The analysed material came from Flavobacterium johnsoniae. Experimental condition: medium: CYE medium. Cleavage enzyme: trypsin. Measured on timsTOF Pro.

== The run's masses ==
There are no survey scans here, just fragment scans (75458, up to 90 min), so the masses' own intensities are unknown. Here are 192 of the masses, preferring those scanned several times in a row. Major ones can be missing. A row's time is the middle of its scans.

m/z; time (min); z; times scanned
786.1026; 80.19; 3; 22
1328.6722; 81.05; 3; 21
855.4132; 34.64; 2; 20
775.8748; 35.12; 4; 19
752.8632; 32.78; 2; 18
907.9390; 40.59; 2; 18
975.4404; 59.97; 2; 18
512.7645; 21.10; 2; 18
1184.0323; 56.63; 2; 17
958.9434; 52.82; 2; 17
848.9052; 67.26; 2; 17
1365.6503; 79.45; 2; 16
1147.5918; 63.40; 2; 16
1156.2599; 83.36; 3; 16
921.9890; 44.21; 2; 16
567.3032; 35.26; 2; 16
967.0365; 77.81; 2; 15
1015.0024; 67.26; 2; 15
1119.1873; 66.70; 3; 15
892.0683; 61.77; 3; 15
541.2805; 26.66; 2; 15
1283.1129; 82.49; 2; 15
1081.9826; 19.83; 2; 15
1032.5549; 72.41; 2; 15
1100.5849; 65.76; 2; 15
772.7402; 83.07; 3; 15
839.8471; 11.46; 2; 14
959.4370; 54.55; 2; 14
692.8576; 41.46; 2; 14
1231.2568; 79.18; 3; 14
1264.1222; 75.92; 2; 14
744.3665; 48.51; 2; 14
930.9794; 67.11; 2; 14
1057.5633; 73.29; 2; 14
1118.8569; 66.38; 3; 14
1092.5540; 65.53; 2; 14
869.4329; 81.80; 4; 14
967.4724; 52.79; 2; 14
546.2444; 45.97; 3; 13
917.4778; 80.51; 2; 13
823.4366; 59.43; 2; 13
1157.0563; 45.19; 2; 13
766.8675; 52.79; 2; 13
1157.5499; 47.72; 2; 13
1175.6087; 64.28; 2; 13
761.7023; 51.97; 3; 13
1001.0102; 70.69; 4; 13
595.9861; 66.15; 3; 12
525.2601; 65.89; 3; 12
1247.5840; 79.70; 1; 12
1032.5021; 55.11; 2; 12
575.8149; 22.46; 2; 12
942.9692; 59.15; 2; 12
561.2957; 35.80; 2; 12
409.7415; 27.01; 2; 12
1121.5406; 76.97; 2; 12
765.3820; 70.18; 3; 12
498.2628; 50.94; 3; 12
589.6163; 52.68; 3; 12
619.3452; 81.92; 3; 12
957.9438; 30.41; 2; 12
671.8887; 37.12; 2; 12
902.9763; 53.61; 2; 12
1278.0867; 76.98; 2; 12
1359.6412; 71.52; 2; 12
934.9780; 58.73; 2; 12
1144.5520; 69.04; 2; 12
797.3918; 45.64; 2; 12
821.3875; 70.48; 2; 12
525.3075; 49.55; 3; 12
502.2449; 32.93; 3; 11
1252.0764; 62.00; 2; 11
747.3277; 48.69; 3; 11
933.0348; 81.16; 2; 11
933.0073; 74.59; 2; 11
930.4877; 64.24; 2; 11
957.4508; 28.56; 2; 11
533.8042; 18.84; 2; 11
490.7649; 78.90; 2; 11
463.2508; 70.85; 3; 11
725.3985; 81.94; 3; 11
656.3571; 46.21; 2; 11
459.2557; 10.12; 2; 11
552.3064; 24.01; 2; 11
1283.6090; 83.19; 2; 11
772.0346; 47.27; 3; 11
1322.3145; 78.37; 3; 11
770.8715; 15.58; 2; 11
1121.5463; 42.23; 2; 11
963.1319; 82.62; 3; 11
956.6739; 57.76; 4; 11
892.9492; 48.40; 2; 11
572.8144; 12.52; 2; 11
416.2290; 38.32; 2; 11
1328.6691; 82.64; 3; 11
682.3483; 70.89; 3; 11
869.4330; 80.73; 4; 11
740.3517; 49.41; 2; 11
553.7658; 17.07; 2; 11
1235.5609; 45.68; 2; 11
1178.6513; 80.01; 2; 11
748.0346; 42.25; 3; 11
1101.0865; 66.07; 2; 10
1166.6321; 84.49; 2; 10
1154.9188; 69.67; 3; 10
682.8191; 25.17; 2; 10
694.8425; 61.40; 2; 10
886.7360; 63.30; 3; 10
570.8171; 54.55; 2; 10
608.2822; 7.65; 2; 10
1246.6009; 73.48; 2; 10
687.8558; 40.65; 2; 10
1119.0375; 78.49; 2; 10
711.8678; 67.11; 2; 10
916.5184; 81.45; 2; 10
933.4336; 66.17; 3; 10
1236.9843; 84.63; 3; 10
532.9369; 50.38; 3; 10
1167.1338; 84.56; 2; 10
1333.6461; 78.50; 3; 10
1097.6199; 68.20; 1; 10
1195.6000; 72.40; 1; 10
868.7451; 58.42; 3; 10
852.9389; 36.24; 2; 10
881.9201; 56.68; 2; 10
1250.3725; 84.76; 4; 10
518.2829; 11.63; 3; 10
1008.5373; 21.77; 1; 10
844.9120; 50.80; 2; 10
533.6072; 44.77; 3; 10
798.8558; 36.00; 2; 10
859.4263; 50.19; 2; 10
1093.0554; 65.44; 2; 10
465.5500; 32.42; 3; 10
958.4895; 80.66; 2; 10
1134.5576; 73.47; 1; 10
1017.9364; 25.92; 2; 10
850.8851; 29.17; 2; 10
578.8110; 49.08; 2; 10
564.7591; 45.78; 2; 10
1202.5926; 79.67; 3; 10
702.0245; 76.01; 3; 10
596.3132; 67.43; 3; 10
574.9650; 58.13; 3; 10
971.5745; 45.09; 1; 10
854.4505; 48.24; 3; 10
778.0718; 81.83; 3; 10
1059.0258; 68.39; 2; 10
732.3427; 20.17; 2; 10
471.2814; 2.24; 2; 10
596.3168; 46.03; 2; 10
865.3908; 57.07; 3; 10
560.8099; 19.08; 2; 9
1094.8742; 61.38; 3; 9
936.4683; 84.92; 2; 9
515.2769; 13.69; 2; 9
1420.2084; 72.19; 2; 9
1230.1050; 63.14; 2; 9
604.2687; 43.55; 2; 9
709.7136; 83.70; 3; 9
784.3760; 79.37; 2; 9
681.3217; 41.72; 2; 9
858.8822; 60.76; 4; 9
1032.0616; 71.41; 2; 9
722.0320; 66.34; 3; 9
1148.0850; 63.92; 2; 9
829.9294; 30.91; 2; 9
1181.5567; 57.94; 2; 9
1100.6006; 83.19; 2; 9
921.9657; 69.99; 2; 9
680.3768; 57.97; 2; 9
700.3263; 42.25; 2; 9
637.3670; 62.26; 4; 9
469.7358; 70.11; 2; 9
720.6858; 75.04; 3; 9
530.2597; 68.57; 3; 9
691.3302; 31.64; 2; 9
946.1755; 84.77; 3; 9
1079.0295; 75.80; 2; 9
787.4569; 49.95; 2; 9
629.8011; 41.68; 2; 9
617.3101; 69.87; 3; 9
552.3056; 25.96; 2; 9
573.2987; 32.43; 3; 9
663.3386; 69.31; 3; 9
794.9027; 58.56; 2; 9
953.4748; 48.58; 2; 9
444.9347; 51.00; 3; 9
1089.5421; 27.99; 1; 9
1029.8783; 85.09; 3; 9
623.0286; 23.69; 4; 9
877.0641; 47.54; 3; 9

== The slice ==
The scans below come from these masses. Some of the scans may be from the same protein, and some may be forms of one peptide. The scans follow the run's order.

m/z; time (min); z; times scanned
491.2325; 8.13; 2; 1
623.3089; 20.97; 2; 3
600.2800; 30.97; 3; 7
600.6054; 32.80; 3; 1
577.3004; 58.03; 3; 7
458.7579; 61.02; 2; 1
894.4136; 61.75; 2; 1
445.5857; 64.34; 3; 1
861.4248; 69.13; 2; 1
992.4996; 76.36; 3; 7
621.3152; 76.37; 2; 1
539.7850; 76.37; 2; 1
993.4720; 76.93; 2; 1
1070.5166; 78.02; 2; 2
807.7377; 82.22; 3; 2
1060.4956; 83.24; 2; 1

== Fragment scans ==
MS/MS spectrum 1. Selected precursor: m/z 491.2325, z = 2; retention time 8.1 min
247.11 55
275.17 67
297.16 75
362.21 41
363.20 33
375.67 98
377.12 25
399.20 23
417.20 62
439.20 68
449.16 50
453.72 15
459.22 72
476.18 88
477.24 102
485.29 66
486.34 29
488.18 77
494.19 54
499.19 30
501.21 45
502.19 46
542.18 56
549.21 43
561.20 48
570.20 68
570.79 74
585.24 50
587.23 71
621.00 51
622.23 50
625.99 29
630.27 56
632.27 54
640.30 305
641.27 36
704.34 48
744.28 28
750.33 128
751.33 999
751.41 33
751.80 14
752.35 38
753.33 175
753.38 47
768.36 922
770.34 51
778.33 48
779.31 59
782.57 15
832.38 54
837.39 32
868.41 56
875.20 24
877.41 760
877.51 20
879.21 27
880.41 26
Fragment matches: 275.17 = y_3 | 362.21 = y_4 | 477.24 = y_5 | 640.30 = y_6 | 768.36 = y_7 | 778.33 = b_7 | 459.22 = y_5-H2O | 750.33 = y_7-H2O | 751.33 = y_7-NH3
Likeliest peptide: NVQYDSAGK, probability 99%
Protein: TonB-dependent receptor, plug (Fjoh_0928, A5FLE9)

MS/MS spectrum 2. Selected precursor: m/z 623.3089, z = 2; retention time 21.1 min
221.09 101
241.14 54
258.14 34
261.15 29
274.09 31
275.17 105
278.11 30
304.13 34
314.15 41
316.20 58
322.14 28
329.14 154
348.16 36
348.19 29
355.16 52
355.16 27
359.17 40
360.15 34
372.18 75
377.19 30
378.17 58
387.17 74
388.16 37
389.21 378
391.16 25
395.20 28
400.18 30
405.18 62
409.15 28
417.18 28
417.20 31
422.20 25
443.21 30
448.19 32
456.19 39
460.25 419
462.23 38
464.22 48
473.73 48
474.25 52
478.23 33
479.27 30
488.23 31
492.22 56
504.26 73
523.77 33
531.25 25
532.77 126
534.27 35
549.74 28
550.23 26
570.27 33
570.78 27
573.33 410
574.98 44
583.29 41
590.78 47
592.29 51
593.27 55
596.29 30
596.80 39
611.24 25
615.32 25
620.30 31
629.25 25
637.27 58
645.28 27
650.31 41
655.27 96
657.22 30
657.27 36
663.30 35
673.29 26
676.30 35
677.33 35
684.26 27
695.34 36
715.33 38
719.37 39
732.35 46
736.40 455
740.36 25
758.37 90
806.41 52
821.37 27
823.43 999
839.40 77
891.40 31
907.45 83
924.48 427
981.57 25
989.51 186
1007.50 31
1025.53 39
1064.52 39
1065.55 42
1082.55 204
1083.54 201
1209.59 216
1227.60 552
Fragment matches: 275.17 = y_2 | 389.21 = y_3 | 460.25 = y_4 | 573.33 = y_5 | 736.40 = y_6 | 823.43 = y_7 | 924.48 = y_8 | 1025.53 = y_9 | 1082.55 = y_10 | 221.09 = b_2 | 322.14 = b_3 | 673.29 = b_6 | 258.14 = y_2-NH3 | 372.18 = y_3-NH3 | 719.37 = y_6-NH3 | 806.41 = y_7-NH3 | 907.45 = y_8-NH3 | 504.26 = y_9-H2O++ | 1064.52 = y_10-H2O | 532.77 = y_10-H2O++ | 304.13 = b_3-H2O | 405.18 = b_4-H2O | 492.22 = b_5-H2O | 655.27 = b_6-H2O | 839.40 = b_8-H2O | 314.15 = int(ANQ) | 348.19 = int(YIA) | 462.23 = int(YIAN)
Likeliest peptide: YGTTSYIANQK, probability 99%
Protein: TonB-dependent receptor, plug (Fjoh_0928, A5FLE9)

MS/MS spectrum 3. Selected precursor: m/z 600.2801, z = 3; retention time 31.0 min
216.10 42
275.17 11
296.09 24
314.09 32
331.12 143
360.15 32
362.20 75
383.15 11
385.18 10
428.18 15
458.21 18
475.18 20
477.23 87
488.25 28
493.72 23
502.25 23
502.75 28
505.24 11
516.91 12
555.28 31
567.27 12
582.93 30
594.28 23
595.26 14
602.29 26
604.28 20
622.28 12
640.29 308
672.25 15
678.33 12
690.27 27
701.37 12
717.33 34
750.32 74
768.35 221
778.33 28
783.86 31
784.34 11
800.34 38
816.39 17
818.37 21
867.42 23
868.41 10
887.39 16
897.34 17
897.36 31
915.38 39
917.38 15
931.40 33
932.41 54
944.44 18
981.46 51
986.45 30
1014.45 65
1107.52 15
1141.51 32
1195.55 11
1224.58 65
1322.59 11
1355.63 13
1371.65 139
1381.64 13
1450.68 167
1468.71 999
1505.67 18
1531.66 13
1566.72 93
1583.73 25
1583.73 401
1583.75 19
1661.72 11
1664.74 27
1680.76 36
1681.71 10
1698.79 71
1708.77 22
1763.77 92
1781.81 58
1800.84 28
Against scan 1, this peptide measures about 817.37 Da heavier. Shared peaks include that scan's y_3, y_4, y_5, y_6 and y_7.
Fragment matches: 275.17 = y_3 | 362.20 = y_4 | 477.23 = y_5 | 640.29 = y_6 | 768.35 = y_7 | 867.42 = y_8 | 981.46 = y_9 | 555.28 = y_10++ | 1224.58 = y_11 | 1371.65 = y_12 | 1468.71 = y_13 | 1583.73 = y_14 | 216.10 = b_2 | 331.12 = b_3 | 428.18 = b_4 | 690.27 = b_6 | 818.37 = b_7 | 932.41 = b_8 | 1322.59 = b_11 | 622.28 = y_6-H2O | 604.28 = y_11-NH3++ | 1450.68 = y_13-H2O | 1566.72 = y_14-NH3 | 783.86 = y_14-NH3++ | 1680.76 = y_15-NH3 | 314.09 = b_3-NH3 | 915.38 = b_8-NH3 | 1014.45 = b_9-NH3 | 1141.51 = b_10-H2O | 594.28 = precursor-H2O+++ | 360.15 = int(DPF) | 475.18 = int(DPFD) | 488.25 = int(PFDK) | 505.24 = int(FDKN) | 602.29 = int(PFDKN)
Likeliest peptide: TNDPFDKNVQYDSAGK, probability 99%
Protein: TonB-dependent receptor, plug (Fjoh_0928, A5FLE9)

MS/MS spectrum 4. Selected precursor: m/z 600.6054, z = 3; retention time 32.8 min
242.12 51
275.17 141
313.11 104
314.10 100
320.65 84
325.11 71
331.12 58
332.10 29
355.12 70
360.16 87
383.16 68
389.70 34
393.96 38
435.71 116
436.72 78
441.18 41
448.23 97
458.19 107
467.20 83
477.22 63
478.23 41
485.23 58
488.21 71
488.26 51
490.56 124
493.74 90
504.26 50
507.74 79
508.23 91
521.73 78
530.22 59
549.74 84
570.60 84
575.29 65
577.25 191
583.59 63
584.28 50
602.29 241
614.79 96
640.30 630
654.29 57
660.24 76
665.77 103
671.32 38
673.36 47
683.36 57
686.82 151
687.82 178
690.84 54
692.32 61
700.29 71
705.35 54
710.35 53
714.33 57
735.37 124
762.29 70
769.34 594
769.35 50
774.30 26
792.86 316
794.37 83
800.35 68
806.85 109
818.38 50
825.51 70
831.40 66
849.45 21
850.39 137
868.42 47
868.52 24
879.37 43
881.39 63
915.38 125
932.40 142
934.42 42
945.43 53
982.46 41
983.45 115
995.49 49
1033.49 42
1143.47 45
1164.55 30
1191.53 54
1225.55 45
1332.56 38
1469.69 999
Compared with scan 3, this peptide measures about 0.98 Da heavier. Shared peaks include scan 3's b_3, b_7, b_8, y_3 and y_6. Shifted by that mass: scan 3's y_7 to 769.34, y_8 to 868.42, y_11 to 1225.55, y_13 to 1469.69.
Fragment matches: 275.17 = y_3 | 640.30 = y_6 | 320.65 = y_6++ | 769.34 = y_7 | 868.42 = y_8 | 982.46 = y_9 | 1225.55 = y_11 | 686.82 = y_12++ | 1469.69 = y_13 | 792.86 = y_14++ | 331.12 = b_3 | 818.38 = b_7 | 932.40 = b_8 | 850.39 = y_8-H2O | 314.10 = b_3-NH3 | 800.35 = b_7-H2O | 915.38 = b_8-NH3 | 458.19 = b_8-NH3++ | 1143.47 = b_10-NH3 | 360.16 = int(DPF) | 602.29 = int(PFDKN)
Likeliest peptide: TNDPFDKNVQ[+0.9840]YDSAGK, probability 98%
Protein: TonB-dependent receptor, plug (Fjoh_0928, A5FLE9)

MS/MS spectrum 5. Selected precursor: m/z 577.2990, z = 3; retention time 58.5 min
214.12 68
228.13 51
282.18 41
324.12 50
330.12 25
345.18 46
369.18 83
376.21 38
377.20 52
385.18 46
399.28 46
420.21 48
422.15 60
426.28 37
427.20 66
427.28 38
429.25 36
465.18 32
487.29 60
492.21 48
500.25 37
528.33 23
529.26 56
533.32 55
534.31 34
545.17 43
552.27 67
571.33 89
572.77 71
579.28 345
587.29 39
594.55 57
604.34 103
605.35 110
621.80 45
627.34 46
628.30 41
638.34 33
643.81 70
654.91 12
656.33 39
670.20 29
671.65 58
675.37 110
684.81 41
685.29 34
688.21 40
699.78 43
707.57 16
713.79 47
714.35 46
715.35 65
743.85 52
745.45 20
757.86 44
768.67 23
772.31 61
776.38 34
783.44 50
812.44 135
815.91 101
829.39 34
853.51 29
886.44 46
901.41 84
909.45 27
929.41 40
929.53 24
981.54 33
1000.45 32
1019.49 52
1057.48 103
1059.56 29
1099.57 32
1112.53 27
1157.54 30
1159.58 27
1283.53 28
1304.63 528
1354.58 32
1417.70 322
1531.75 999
Fragment matches: 420.21 = y_4 | 604.34 = y_6 | 675.37 = y_7 | 812.44 = y_8 | 1157.54 = y_11 | 579.28 = y_11++ | 1304.63 = y_12 | 1417.70 = y_13 | 1531.75 = y_14 | 815.91 = y_15++ | 426.28 = b_4 | 909.45 = y_9-H2O | 643.81 = y_12-H2O++ | 757.86 = y_14-NH3++ | 214.12 = int(VN)
Likeliest peptide: VVNLFTEDHAALTGSR, probability 99%
Protein: TonB-dependent receptor, plug (Fjoh_0928, A5FLE9)

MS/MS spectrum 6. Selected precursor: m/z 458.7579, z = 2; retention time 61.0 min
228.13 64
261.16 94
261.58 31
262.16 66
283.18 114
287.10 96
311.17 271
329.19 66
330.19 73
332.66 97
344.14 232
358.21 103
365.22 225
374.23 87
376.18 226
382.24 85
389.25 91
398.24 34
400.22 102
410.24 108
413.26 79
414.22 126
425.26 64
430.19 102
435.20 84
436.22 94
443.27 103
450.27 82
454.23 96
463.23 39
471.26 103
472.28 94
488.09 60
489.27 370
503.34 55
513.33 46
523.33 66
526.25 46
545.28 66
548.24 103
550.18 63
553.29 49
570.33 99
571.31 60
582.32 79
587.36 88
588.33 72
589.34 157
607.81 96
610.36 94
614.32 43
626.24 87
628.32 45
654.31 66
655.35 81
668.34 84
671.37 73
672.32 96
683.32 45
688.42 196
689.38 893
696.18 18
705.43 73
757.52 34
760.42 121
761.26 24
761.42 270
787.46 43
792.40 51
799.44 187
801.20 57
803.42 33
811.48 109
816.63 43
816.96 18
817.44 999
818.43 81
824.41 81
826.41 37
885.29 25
Fragment matches: 261.16 = y_2 | 376.18 = y_3 | 489.27 = y_4 | 588.33 = y_5 | 689.38 = y_6 | 760.42 = y_7 | 817.44 = y_8 | 228.13 = b_3 | 329.19 = b_4 | 471.26 = y_4-H2O | 570.33 = y_5-H2O | 571.31 = y_5-NH3 | 671.37 = y_6-H2O | 799.44 = y_8-H2O | 400.22 = y_8-H2O++ | 311.17 = b_4-H2O | 410.24 = b_5-H2O | 523.33 = b_6-H2O
Likeliest peptide: VGATVLDNK, probability 99%
Protein: TonB-dependent receptor, plug (Fjoh_0928, A5FLE9)

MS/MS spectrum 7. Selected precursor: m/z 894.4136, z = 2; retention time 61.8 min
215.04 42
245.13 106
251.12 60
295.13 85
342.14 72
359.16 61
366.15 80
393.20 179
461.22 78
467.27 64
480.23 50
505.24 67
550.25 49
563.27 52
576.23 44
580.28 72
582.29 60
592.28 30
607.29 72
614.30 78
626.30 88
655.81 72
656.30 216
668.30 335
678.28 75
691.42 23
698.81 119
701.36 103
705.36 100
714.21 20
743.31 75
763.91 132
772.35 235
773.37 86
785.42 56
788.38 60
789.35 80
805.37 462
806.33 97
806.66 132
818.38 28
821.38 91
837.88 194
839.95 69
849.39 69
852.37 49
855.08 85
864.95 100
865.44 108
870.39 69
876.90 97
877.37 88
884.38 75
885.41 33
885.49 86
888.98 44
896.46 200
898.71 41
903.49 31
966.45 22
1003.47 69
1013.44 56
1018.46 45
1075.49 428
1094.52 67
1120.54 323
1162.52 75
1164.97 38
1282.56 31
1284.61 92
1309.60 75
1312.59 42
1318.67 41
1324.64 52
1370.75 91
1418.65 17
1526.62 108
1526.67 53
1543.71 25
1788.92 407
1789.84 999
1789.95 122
Fragment matches: 505.24 = y_4 | 668.30 = y_5 | 805.37 = y_6 | 1018.46 = y_8 | 1075.49 = y_9 | 1162.52 = y_10 | 1309.60 = y_11 | 698.81 = y_12++ | 1543.71 = y_13 | 772.35 = y_13++ | 837.88 = y_14++ | 245.13 = b_2 | 626.30 = b_5 | 884.38 = b_8 | 1120.54 = b_10 | 1526.67 = b_13 | 359.16 = y_3-H2O | 461.22 = b_4-H2O | 966.45 = b_9-NH3 | 885.41 = precursor-H2O++
Likeliest peptide: LMFSFSGNVHYQDSR, probability 99%
Protein: TonB-dependent receptor, plug (Fjoh_0928, A5FLE9)

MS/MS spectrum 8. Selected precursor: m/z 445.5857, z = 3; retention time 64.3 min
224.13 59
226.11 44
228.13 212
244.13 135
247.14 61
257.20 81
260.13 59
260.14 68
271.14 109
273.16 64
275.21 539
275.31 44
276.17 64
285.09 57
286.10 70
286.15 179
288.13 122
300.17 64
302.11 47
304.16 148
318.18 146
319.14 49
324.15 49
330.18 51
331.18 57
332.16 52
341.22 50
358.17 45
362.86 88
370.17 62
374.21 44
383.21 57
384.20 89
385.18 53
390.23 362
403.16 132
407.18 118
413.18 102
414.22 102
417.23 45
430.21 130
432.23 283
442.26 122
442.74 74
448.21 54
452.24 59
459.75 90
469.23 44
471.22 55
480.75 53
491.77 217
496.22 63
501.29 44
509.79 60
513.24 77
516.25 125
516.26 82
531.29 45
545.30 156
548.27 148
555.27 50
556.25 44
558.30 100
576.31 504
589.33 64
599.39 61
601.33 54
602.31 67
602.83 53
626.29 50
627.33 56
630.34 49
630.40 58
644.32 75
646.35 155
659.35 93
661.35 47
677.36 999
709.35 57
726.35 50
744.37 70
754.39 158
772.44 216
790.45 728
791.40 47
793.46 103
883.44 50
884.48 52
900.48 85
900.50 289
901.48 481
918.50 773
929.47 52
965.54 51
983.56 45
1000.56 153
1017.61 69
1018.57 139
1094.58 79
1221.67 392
Fragment matches: 275.21 = y_2 | 390.23 = y_3 | 576.31 = y_4 | 677.36 = y_5 | 790.45 = y_6 | 918.50 = y_7 | 459.75 = y_7++ | 1221.67 = y_10 | 318.18 = b_3 | 545.30 = b_5 | 257.20 = y_2-H2O | 558.30 = y_4-H2O | 659.35 = y_5-H2O | 330.18 = y_5-H2O++ | 772.44 = y_6-H2O | 900.50 = y_7-H2O | 901.48 = y_7-NH3 | 602.83 = y_10-NH3++ | 300.17 = b_3-H2O | 228.13 = int(VQ) | 244.13 = int(DK) | 247.14 = int(FV) | 288.13 = int(TW) | 341.22 = int(VQL) | 403.16 = int(TWD) | 430.21 = int(WDK) | 442.26 = int(VQLT)
Likeliest peptide: IGFVQLTWDKK, probability 99%
Protein: TonB-dependent receptor, plug (Fjoh_0928, A5FLE9)

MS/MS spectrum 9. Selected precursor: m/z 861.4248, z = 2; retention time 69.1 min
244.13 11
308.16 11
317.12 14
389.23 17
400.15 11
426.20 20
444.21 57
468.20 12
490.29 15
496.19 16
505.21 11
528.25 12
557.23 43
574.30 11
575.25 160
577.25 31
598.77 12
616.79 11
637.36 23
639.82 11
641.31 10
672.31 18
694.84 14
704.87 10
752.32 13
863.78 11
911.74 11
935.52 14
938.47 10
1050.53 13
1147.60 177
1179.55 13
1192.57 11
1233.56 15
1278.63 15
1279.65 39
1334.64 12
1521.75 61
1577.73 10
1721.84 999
Fragment matches: 389.23 = y_3 | 490.29 = y_4 | 637.36 = y_5 | 935.52 = y_8 | 1050.53 = y_9 | 1147.60 = y_10 | 574.30 = y_10++ | 1278.63 = y_11 | 639.82 = y_11++ | 1521.75 = y_13 | 444.21 = b_4 | 575.25 = b_5 | 672.31 = b_6 | 616.79 = b_11++ | 426.20 = b_4-H2O | 557.23 = b_5-H2O | 1721.84 = precursor
Likeliest peptide: AEDKMPDLNAFTIEK, probability 99%
Protein: Large ribosomal subunit protein uL11 (rplK, A5FIK2)

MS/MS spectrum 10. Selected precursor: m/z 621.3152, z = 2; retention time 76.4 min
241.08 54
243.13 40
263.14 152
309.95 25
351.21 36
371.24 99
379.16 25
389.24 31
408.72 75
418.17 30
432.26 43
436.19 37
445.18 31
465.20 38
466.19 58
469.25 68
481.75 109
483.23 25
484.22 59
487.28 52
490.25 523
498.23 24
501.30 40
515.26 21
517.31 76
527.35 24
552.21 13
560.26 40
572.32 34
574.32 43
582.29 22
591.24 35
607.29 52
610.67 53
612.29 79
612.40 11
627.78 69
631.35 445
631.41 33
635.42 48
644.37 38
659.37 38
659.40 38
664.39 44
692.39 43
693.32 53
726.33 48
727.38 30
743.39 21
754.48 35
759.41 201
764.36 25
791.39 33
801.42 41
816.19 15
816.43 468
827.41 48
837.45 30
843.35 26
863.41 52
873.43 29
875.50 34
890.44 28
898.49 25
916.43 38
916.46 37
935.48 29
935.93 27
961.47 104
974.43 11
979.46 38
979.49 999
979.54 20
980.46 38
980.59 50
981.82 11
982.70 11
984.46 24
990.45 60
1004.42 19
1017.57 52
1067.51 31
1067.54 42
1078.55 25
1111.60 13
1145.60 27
Fragment matches: 517.31 = y_4 | 631.35 = y_5 | 759.41 = y_6 | 816.43 = y_7 | 408.72 = y_7++ | 979.49 = y_8 | 490.25 = y_8++ | 1078.55 = y_9 | 263.14 = b_2 | 483.23 = b_4 | 1067.51 = b_9 | 371.24 = y_3-H2O
Likeliest peptide: YVYGQNQTIR, probability 99%
Protein: TonB-dependent receptor, plug (Fjoh_0928, A5FLE9)

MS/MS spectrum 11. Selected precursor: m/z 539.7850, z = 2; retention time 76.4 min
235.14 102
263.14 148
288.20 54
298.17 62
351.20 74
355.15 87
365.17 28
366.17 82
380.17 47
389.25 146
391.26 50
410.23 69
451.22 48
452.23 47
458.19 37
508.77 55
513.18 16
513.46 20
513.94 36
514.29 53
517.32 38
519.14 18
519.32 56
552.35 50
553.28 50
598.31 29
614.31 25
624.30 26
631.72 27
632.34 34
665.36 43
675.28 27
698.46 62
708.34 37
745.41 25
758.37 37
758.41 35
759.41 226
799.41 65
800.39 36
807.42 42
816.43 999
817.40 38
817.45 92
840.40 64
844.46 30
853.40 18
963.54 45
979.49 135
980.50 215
Relative to scan 10, the neutral mass is about 163.06 Da lighter. The peaks in common include scan 10's y_6, y_7 and y_8.
Fragment matches: 288.20 = y_2 | 389.25 = y_3 | 759.41 = y_6 | 816.43 = y_7 | 979.49 = y_8 | 263.14 = b_2 | 799.41 = y_7-NH3 | 235.14 = a_2
Likeliest peptide: VYGQNQTIR, probability 99%
Protein: TonB-dependent receptor, plug (Fjoh_0928, A5FLE9)

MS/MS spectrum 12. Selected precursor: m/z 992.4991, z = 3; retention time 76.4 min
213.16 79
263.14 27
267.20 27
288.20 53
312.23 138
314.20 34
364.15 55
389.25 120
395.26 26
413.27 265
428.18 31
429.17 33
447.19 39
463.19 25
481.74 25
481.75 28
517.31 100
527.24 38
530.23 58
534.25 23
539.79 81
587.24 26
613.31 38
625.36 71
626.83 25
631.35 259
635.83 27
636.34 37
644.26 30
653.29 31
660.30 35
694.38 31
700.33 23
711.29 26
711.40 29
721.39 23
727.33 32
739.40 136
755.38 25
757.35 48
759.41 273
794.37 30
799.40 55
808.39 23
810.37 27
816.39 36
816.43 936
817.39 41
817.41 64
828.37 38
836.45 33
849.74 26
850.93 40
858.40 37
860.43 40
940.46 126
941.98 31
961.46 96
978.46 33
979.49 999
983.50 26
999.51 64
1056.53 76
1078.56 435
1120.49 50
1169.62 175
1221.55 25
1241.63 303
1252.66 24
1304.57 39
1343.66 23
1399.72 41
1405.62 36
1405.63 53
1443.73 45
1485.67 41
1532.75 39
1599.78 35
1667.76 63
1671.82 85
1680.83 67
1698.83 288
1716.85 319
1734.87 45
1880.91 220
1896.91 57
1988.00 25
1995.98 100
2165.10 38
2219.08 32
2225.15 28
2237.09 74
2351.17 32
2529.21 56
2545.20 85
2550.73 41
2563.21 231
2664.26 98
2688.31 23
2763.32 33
Relative to scan 10, this peptide measures about 1733.86 Da heavier. Recurring here: that scan's y_4, y_5, y_6, y_7, y_8 and y_9.
Fragment matches: 288.20 = y_2 | 389.25 = y_3 | 517.31 = y_4 | 631.35 = y_5 | 759.41 = y_6 | 816.43 = y_7 | 979.49 = y_8 | 1078.56 = y_9 | 539.79 = y_9++ | 1241.63 = y_10 | 1443.73 = y_12 | 2237.09 = y_19 | 2563.21 = y_22 | 2664.26 = y_23 | 2763.32 = y_24 | 213.16 = b_2 | 312.23 = b_3 | 413.27 = b_4 | 625.36 = b_6 | 739.40 = b_7 | 836.45 = b_8 | 999.51 = b_9 | 1056.53 = b_10 | 1169.62 = b_11 | 1532.75 = b_14 | 1734.87 = b_16 | 2688.31 = b_24 | 799.40 = y_7-NH3 | 481.74 = y_8-NH3++ | 2219.08 = y_19-H2O | 2545.20 = y_22-H2O | 395.26 = b_4-H2O | 721.39 = b_7-H2O | 1252.66 = b_12-H2O | 1399.72 = b_13-H2O | 1716.85 = b_16-H2O | 1880.91 = b_17-NH3 | 711.40 = a_7 | 314.20 = int(LVT) | 364.15 = int(TFD) | 428.18 = int(TPDN) | 463.19 = int(YGQN) | 644.26 = int(PDNPYG)
Likeliest peptide: VLVTPDNPYGLTFDTTYVYGQNQTIR, probability 99%
Protein: TonB-dependent receptor, plug (Fjoh_0928, A5FLE9)

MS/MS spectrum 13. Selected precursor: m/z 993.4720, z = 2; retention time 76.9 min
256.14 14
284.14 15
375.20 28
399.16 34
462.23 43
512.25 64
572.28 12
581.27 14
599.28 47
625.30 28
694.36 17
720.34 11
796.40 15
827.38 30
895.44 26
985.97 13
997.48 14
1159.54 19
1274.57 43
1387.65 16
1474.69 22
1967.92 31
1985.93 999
Fragment matches: 375.20 = y_3 | 462.23 = y_4 | 625.30 = y_5 | 895.44 = y_8 | 1159.54 = y_10 | 1274.57 = y_11 | 1387.65 = y_12 | 1474.69 = y_13 | 284.14 = b_2 | 399.16 = b_3 | 512.25 = b_4 | 599.28 = b_5 | 827.38 = b_7 | 581.27 = b_5-H2O | 694.36 = b_6-H2O | 256.14 = a_2 | 1985.93 = precursor
Likeliest peptide: PWDLSIDYTGNVYSPMK, probability 99%
Protein: TonB-dependent receptor, plug (Fjoh_0928, A5FLE9)

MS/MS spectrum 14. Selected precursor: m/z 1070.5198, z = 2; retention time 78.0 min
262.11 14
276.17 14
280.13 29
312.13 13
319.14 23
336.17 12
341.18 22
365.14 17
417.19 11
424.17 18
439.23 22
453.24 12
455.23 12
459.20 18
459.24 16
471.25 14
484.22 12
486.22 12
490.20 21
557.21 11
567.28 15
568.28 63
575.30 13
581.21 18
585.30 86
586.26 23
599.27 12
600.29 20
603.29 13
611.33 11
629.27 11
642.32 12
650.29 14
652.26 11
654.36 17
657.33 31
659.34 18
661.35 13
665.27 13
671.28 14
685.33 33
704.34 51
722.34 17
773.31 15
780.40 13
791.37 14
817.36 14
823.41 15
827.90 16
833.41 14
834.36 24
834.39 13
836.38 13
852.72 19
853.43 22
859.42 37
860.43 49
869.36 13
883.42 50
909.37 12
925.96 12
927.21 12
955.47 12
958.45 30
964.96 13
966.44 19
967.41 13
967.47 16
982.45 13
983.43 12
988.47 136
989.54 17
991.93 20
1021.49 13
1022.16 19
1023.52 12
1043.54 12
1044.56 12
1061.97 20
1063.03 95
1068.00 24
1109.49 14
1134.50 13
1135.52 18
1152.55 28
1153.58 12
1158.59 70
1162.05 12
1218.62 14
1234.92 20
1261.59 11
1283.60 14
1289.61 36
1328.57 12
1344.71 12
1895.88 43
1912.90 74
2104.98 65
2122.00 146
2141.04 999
Fragment matches: 276.17 = y_2 | 439.23 = y_3 | 657.33 = y_5 | 859.42 = y_7 | 988.47 = y_8 | 1158.59 = y_10 | 1289.61 = y_11 | 883.42 = y_16++ | 1912.90 = y_17 | 603.29 = b_6 | 704.34 = b_7 | 982.45 = b_9 | 1152.55 = b_11 | 568.28 = y_4-H2O | 1895.88 = y_17-NH3 | 586.26 = b_6-NH3 | 834.39 = b_8-NH3 | 1135.52 = b_11-NH3
Likeliest peptide: INFGNGTFMGIETTAFYTR, probability 99%
Protein: TonB-dependent receptor, plug (Fjoh_0928, A5FLE9)

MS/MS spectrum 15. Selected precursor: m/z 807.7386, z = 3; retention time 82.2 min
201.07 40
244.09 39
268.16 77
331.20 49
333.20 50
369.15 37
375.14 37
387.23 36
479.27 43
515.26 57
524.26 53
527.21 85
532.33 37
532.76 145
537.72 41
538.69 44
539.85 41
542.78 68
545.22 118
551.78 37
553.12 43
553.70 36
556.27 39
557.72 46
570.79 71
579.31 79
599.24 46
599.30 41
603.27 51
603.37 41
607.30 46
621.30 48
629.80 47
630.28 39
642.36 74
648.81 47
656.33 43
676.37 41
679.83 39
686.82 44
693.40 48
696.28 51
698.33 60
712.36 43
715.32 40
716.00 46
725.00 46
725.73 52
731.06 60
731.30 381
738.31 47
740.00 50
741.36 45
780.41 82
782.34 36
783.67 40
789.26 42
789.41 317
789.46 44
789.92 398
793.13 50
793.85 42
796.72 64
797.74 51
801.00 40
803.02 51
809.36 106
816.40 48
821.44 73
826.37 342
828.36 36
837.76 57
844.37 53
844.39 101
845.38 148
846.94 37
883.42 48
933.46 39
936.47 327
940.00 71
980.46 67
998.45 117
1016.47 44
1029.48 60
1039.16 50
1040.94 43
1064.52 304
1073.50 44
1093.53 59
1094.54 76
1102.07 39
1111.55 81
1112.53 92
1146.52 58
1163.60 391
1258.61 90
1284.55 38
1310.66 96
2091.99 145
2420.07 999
Fragment matches: 331.20 = y_3 | 579.31 = y_5 | 821.44 = y_7 | 936.47 = y_8 | 1064.52 = y_9 | 532.76 = y_9++ | 1163.60 = y_10 | 1310.66 = y_11 | 789.41 = y_14++ | 545.22 = b_5 | 731.30 = b_6 | 844.39 = b_7 | 998.45 = b_9 | 1111.55 = b_10 | 1258.61 = b_11 | 780.41 = y_14-H2O++ | 1102.07 = y_19-H2O++ | 527.21 = b_5-H2O | 826.37 = b_7-H2O | 980.46 = b_9-H2O | 1093.53 = b_10-H2O | 515.26 = int(NTWL) | 642.36 = int(PGIFVQ) | 789.92 = y_14++ isotope | 1094.54 = b_10-H2O isotope
Likeliest peptide: EAENTWLPGIFVQDEITFSPK, probability 99%
Protein: TonB-dependent receptor, plug (Fjoh_0928, A5FLE9)

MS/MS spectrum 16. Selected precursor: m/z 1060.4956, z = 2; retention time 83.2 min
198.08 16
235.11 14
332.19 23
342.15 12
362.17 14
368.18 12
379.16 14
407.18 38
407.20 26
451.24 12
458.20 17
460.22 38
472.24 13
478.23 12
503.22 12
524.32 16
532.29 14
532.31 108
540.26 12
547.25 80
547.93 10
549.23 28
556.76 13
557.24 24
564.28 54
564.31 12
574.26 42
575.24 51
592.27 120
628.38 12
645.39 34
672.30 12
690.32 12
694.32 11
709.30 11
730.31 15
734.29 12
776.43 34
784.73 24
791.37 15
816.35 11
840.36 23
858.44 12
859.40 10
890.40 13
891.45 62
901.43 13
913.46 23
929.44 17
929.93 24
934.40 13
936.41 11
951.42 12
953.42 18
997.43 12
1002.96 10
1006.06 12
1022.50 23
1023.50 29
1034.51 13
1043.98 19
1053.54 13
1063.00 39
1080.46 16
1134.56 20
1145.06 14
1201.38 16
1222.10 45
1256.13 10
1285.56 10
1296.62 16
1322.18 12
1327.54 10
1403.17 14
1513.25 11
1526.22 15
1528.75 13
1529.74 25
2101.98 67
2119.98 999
Fragment matches: 332.19 = y_3 | 532.31 = y_5 | 645.39 = y_6 | 776.43 = y_7 | 891.45 = y_8 | 1022.50 = y_9 | 1528.75 = y_13 | 929.44 = y_17++ | 407.20 = b_4 | 478.23 = b_5 | 592.27 = b_6 | 951.42 = b_9 | 460.22 = b_5-H2O | 574.26 = b_6-H2O | 575.24 = b_6-NH3 | 672.30 = b_7-NH3 | 934.40 = b_9-NH3 | 1080.46 = b_10-H2O | 1327.54 = b_12-NH3 | 564.28 = a_6 | 2119.98 = precursor | 379.16 = int(YGSA) | 1023.50 = y_9 isotope
Likeliest peptide: VYGSANPFDFMDMISLQGK, probability 99%
Protein: ribonucleoside-diphosphate reductase (SAMN05444388_11142, A0A1M7EVJ5)

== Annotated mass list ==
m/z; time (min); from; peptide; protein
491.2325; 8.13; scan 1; NVQYDSAGK; TonB-dependent receptor, plug (A5FLE9)
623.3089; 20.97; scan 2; YGTTSYIANQK; TonB-dependent receptor, plug (A5FLE9)
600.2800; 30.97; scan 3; TNDPFDKNVQYDSAGK; TonB-dependent receptor, plug (A5FLE9)
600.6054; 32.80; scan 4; TNDPFDKNVQ[+0.9840]YDSAGK; TonB-dependent receptor, plug (A5FLE9)
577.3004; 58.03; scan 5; VVNLFTEDHAALTGSR; TonB-dependent receptor, plug (A5FLE9)
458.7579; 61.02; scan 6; VGATVLDNK; TonB-dependent receptor, plug (A5FLE9)
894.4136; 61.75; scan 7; LMFSFSGNVHYQDSR; TonB-dependent receptor, plug (A5FLE9)
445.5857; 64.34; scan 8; IGFVQLTWDKK; TonB-dependent receptor, plug (A5FLE9)
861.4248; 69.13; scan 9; AEDKMPDLNAFTIEK; rplK
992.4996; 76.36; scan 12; VLVTPDNPYGLTFDTTYVYGQNQTIR; TonB-dependent receptor, plug (A5FLE9)
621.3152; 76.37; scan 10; YVYGQNQTIR; TonB-dependent receptor, plug (A5FLE9)
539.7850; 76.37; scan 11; VYGQNQTIR; TonB-dependent receptor, plug (A5FLE9)
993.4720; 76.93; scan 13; PWDLSIDYTGNVYSPMK; TonB-dependent receptor, plug (A5FLE9)
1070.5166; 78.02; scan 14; INFGNGTFMGIETTAFYTR; TonB-dependent receptor, plug (A5FLE9)
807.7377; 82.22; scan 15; EAENTWLPGIFVQDEITFSPK; TonB-dependent receptor, plug (A5FLE9)
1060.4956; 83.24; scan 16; VYGSANPFDFMDMISLQGK; ribonucleoside-diphosphate reductase (A0A1M7EVJ5)

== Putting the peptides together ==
- Scans 1, 2, 3, 4, 5, 6, 7, 8, 10, 11, 12, 13, 14 and 15: 13 peptides of TonB-dependent receptor, plug (Fjoh_0928, A5FLE9). These scans cover residues 360-396, 422-442, 487-502, 526-544, 590-598, 626-642 and 699-740 of its 750 residues.